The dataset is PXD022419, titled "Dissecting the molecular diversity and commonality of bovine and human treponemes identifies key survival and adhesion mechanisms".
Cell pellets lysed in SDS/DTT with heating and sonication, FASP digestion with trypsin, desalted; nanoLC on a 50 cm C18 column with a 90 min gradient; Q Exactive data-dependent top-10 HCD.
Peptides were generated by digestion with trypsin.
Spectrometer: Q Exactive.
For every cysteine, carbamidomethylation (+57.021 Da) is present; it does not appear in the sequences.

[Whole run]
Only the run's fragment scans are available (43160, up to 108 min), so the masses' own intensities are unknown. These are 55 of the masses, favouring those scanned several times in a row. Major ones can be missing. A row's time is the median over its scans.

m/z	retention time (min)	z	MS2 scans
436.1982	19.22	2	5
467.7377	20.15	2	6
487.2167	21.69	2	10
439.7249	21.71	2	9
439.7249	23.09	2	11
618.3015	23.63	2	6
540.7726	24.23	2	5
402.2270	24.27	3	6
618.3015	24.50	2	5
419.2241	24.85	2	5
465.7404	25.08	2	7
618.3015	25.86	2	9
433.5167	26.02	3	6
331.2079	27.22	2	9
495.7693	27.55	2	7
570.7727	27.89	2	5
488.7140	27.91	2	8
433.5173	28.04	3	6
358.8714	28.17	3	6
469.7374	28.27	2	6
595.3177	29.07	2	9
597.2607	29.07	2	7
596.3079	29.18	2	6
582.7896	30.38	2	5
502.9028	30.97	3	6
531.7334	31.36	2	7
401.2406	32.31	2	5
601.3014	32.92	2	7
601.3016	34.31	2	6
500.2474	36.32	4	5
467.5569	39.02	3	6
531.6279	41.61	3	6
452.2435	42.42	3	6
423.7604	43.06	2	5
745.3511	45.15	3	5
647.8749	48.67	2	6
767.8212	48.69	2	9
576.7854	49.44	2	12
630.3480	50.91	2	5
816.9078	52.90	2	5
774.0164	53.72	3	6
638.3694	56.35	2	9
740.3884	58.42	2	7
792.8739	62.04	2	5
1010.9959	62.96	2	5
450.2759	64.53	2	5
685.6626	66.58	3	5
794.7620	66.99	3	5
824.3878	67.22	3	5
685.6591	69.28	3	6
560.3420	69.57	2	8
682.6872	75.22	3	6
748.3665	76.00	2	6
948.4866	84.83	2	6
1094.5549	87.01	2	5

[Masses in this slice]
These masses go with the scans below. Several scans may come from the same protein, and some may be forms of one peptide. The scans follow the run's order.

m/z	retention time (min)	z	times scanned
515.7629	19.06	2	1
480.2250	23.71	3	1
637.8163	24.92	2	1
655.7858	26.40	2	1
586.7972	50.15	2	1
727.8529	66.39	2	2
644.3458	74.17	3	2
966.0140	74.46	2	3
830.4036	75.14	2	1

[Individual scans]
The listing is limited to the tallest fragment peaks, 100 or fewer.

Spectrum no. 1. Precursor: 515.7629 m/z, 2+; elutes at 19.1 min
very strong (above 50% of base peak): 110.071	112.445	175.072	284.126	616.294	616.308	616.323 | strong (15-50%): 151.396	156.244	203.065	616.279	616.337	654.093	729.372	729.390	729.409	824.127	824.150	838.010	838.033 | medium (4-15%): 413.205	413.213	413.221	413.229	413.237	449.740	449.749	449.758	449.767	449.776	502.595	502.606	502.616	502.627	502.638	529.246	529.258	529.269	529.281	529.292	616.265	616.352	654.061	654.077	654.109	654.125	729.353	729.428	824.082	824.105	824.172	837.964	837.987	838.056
Proposed peptides:
1. DSVISTGSHK	0.90
Marked peaks: y5 529.269, y6 616.308, y7 729.390, b2 203.065, y9-NH3++ 449.740, b3-H2O 284.126, b8-H2O 729.353, a2 175.072, immonium H 110.071

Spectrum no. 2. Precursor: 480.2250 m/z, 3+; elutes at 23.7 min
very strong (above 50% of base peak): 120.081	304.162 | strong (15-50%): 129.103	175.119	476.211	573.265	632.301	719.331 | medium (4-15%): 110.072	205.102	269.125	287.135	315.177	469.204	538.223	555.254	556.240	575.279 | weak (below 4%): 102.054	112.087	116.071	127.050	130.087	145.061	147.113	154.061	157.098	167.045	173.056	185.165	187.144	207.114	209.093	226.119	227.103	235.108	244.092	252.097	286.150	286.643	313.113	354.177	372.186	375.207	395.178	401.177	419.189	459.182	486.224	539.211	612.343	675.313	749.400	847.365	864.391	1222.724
Proposed peptides:
1. KNENSFSGVGDER	0.99
Marked peaks: y1 175.119, y2 304.162, y3 419.189, y4 476.211, y5 575.279, y6 632.301, y7 719.331, b3 372.186, b5 573.265, b5++ 287.135, b8 864.391, y2-H2O 286.150, y3-H2O 401.177, y4-NH3 459.182, b2-NH3 226.119, b3-H2O 354.177, b4-NH3 469.204, b4-NH3++ 235.108, b5-H2O 555.254, b5-NH3 556.240, b7-H2O++ 395.178, b8-NH3 847.365, int(SG-H2O) 127.050, int(GV-CO) 129.103, int(SG) 145.061, int(GV) 157.098, int(GD) 173.056, int(NE) 244.092, immonium E 102.054, immonium R-NH3 112.087, immonium F 120.081

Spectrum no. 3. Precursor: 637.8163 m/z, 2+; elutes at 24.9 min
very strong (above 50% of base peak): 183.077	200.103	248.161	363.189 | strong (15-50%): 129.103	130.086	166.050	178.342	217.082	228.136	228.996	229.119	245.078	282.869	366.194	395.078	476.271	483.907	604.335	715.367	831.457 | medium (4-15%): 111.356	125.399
Proposed peptides:
1. AQDEVQQLDTK	0.99
Marked peaks: y2 248.161, y3 363.189, y4 476.271, y5 604.335, y7 831.457, b2 200.103, y1-H2O 129.103, y1-NH3 130.086, y6-NH3 715.367, b2-NH3 183.077, int(DT) 217.082, int(VQ) 228.136, int(EV) 229.119, int(DE) 245.078

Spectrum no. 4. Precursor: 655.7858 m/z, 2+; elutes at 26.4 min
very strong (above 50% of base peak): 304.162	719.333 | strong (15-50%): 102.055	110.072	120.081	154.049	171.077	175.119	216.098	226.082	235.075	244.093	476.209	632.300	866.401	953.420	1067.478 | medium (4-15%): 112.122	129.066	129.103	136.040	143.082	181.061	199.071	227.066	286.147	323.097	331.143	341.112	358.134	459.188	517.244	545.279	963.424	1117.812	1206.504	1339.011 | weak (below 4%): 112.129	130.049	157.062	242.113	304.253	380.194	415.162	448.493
Relative to scan 2, this peptide measures about 128.10 Da lighter. Recurring here: scan 2's y1, y2, y4, y6 and y7. Moved by the same mass: scan 2's b3 to 244.093 (b2 here).
Proposed peptides:
1. NENSFSGVGDER	0.99
Marked peaks: y1 175.119, y2 304.162, y4 476.209, y6 632.300, y7 719.333, y8 866.401, y10 1067.478, b2 244.093, b3 358.134, y4-NH3 459.188, b2-H2O 226.082, b2-NH3 227.066, b3-NH3 341.112, a2 216.098, immonium E 102.055, immonium F 120.081

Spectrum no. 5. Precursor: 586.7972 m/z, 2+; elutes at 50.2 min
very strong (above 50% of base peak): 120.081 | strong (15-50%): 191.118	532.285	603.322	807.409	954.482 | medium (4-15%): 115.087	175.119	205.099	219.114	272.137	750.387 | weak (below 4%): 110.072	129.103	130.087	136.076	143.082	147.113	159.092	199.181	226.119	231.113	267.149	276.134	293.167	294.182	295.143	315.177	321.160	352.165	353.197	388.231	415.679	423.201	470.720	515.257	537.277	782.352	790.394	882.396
Proposed peptides:
1. AFFGFAGSVNR	0.99
Marked peaks: y1 175.119, y3 388.231, y5 532.285, y6 603.322, y7 750.387, y8 807.409, y9 954.482, b2 219.114, b4 423.201, y2-NH3 272.137, y5-NH3 515.257, y8-NH3 790.394, a2 191.118, int(FG) 205.099, int(FF-CO) 267.149, int(GFA) 276.134, int(FF) 295.143, int(FFG) 352.165, immonium F 120.081

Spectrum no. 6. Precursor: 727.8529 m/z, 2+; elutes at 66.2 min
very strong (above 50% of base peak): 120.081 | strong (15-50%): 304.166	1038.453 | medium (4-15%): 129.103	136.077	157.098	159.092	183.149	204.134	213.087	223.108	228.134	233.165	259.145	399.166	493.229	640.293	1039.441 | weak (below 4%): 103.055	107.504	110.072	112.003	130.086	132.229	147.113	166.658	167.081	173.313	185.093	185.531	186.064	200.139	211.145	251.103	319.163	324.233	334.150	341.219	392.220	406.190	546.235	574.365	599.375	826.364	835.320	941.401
Proposed peptides:
1. GVFIPDWFSSDGK	0.99
Marked peaks: y1 147.113, y2 204.134, y3 319.163, y4 406.190, y5 493.229, y6 640.293, y7 826.364, y8 941.401, y9 1038.453, b2 157.098, b3 304.166, y1-NH3 130.086, a2 129.103, int(IP-CO) 183.149, int(PD-CO) 185.093, int(IP) 211.145, int(PD) 213.087, int(PDW) 399.166, int(PDWF) 546.235, immonium F 120.081, immonium W 159.092

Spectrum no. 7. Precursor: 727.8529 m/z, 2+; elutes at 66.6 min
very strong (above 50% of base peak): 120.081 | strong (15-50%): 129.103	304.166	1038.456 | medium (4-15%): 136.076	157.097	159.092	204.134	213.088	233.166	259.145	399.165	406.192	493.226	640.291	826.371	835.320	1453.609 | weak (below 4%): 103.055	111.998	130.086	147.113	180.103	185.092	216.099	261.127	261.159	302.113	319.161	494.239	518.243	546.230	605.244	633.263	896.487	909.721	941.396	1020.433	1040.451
The same precursor as scan 6 and at about the same time. Shared peaks include scan 6's y2, y3, y4, y5, y6, y7, y8 and y9.
Proposed peptides:
1. GVFIPDWFSSDGK	0.99
Marked peaks: y1 147.113, y2 204.134, y3 319.161, y4 406.192, y5 493.226, y6 640.291, y7 826.371, y8 941.396, y9 1038.456, b2 157.097, b3 304.166, y1-NH3 130.086, y9-H2O 1020.433, a2 129.103, int(PD-CO) 185.092, int(PD) 213.088, int(FI-CO) 233.166, int(FI) 261.159, int(DW) 302.113, int(PDW) 399.165, int(PDWFS) 633.263, immonium F 120.081, immonium W 159.092

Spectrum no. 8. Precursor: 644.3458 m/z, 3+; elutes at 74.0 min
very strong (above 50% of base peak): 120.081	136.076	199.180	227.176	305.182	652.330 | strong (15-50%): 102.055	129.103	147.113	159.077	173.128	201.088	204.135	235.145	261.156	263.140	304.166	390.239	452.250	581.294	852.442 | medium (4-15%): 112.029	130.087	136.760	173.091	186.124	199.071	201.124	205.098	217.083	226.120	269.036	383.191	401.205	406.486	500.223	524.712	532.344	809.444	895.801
Proposed peptides:
1. LLYVFGVSAESLAEFTGK	0.99
Marked peaks: y1 147.113, y2 204.135, y3 305.182, y4 452.250, y5 581.294, y6 652.330, y8 852.442, b2 227.176, b3 390.239, y1-H2O 129.103, y1-NH3 130.087, y2-H2O 186.124, a2 199.180, int(SA) 159.077, int(AE-CO) 173.091, int(SL-CO) 173.128, int(ES-H2O) 199.071, int(AE) 201.088, int(SL) 201.124, int(FG) 205.098, int(ES) 217.083, int(YV-CO) 235.145, int(YV) 263.140, int(VFG) 304.166, int(AESL) 401.205, immonium E 102.055, immonium F 120.081, immonium Y 136.076

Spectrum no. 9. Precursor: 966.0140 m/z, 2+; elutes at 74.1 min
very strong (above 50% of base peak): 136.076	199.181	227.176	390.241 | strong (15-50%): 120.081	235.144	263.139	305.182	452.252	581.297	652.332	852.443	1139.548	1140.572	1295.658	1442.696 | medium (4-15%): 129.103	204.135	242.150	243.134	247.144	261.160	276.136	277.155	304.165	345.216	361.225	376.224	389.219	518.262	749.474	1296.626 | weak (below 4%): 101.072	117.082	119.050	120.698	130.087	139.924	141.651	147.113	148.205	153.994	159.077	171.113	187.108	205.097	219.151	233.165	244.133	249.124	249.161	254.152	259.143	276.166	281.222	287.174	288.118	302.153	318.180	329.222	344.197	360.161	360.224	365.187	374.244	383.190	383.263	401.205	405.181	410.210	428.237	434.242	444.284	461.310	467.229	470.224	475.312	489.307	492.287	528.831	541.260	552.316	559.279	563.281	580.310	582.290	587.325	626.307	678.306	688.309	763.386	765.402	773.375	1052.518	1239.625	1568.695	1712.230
Same neutral mass as scan 8, at another charge and at about the same time. Recurring here: scan 8's b3, y1, y2, y3, y4, y5, y6 and y8.
Proposed peptides:
1. LLYVFGVSAESLAEFTGK	0.99
Marked peaks: y1 147.113, y2 204.135, y3 305.182, y4 452.252, y5 581.297, y6 652.332, y7 765.402, y8 852.443, y10 1052.518, y11 1139.548, y13 1295.658, y14 1442.696, b2 227.176, b3 390.241, b4 489.307, y1-H2O 129.103, y1-NH3 130.087, y2-NH3 187.108, y3-H2O 287.174, y4-H2O 434.242, y5-H2O 563.281, y10-NH3++ 518.262, a2 199.181, a4 461.310, int(SA) 159.077, int(FG) 205.097, int(VF-CO) 219.151, int(YV-CO) 235.144, int(VF) 247.144, int(FT) 249.124, int(LY-CO) 249.161, int(YV) 263.139, int(LY) 277.155, int(SAE) 288.118, int(VFG) 304.165, int(LYV) 376.224, int(AESL) 401.205, int(YVF) 410.210, int(YVFG) 467.229, immonium F 120.081, immonium Y 136.076

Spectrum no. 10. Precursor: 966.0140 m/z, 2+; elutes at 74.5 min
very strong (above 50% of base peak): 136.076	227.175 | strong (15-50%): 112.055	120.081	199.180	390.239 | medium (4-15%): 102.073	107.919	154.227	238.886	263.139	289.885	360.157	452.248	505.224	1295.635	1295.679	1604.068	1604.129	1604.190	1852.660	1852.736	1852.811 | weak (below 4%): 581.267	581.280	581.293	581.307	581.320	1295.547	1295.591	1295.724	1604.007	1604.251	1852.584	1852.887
The same precursor as scan 9 and at about the same time. Shared peaks include that scan's b2, b3, y4 and y5.
Proposed peptides:
1. LLYVFGVSAESLAEFTGK	0.90
Marked peaks: y4 452.248, y5 581.293, b2 227.175, b3 390.239, a2 199.180, int(YV) 263.139, immonium F 120.081, immonium Y 136.076

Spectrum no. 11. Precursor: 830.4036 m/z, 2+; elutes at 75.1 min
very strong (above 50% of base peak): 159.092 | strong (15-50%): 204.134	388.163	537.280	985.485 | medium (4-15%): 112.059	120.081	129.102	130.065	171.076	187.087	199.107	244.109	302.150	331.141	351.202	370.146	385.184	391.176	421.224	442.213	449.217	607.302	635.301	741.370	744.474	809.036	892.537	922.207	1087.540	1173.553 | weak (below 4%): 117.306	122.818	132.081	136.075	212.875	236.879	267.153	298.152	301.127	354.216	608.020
Proposed peptides:
1. SGWGVSTPFGFWFGK	0.99
Marked peaks: y2 204.134, y3 351.202, y4 537.280, y6 741.370, y8 985.485, y10 1173.553, b3 331.141, b4 388.163, y1-H2O 129.102, b4-H2O 370.146, int(TP) 199.107, int(GW) 244.109, int(GWG) 301.127, int(PFG) 302.150, int(GFW) 391.176, int(PFGF) 449.217, immonium F 120.081, immonium W 159.092

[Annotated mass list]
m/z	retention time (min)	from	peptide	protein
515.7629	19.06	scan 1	DSVISTGSHK	YeeE/YedE family integral membrane protein (S6A583)
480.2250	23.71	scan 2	KNENSFSGVGDER	YeeE/YedE family integral membrane protein (S6A583)
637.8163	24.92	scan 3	AQDEVQQLDTK	YeeE/YedE family integral membrane protein (S6A583)
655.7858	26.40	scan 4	NENSFSGVGDER	YeeE/YedE family integral membrane protein (S6A583)
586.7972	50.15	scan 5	AFFGFAGSVNR	YeeE/YedE family integral membrane protein (S6A583)
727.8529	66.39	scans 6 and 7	GVFIPDWFSSDGK	YeeE/YedE family integral membrane protein (S6A583)
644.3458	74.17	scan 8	LLYVFGVSAESLAEFTGK	YeeE/YedE family integral membrane protein (S6A583)
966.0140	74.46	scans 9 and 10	LLYVFGVSAESLAEFTGK	YeeE/YedE family integral membrane protein (S6A583)
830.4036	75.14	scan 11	SGWGVSTPFGFWFGK	YeeE/YedE family integral membrane protein (S6A583)

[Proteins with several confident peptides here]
- Scans 1, 2, 3, 4, 5, 6, 7, 8, 9, 10 and 11: 8 peptides of YeeE/YedE family integral membrane protein (TPE_2674, S6A583, Treponema pedis). These scans cover residues 71-81, 186-208, 237-260 and 300-332 of its 443 residues.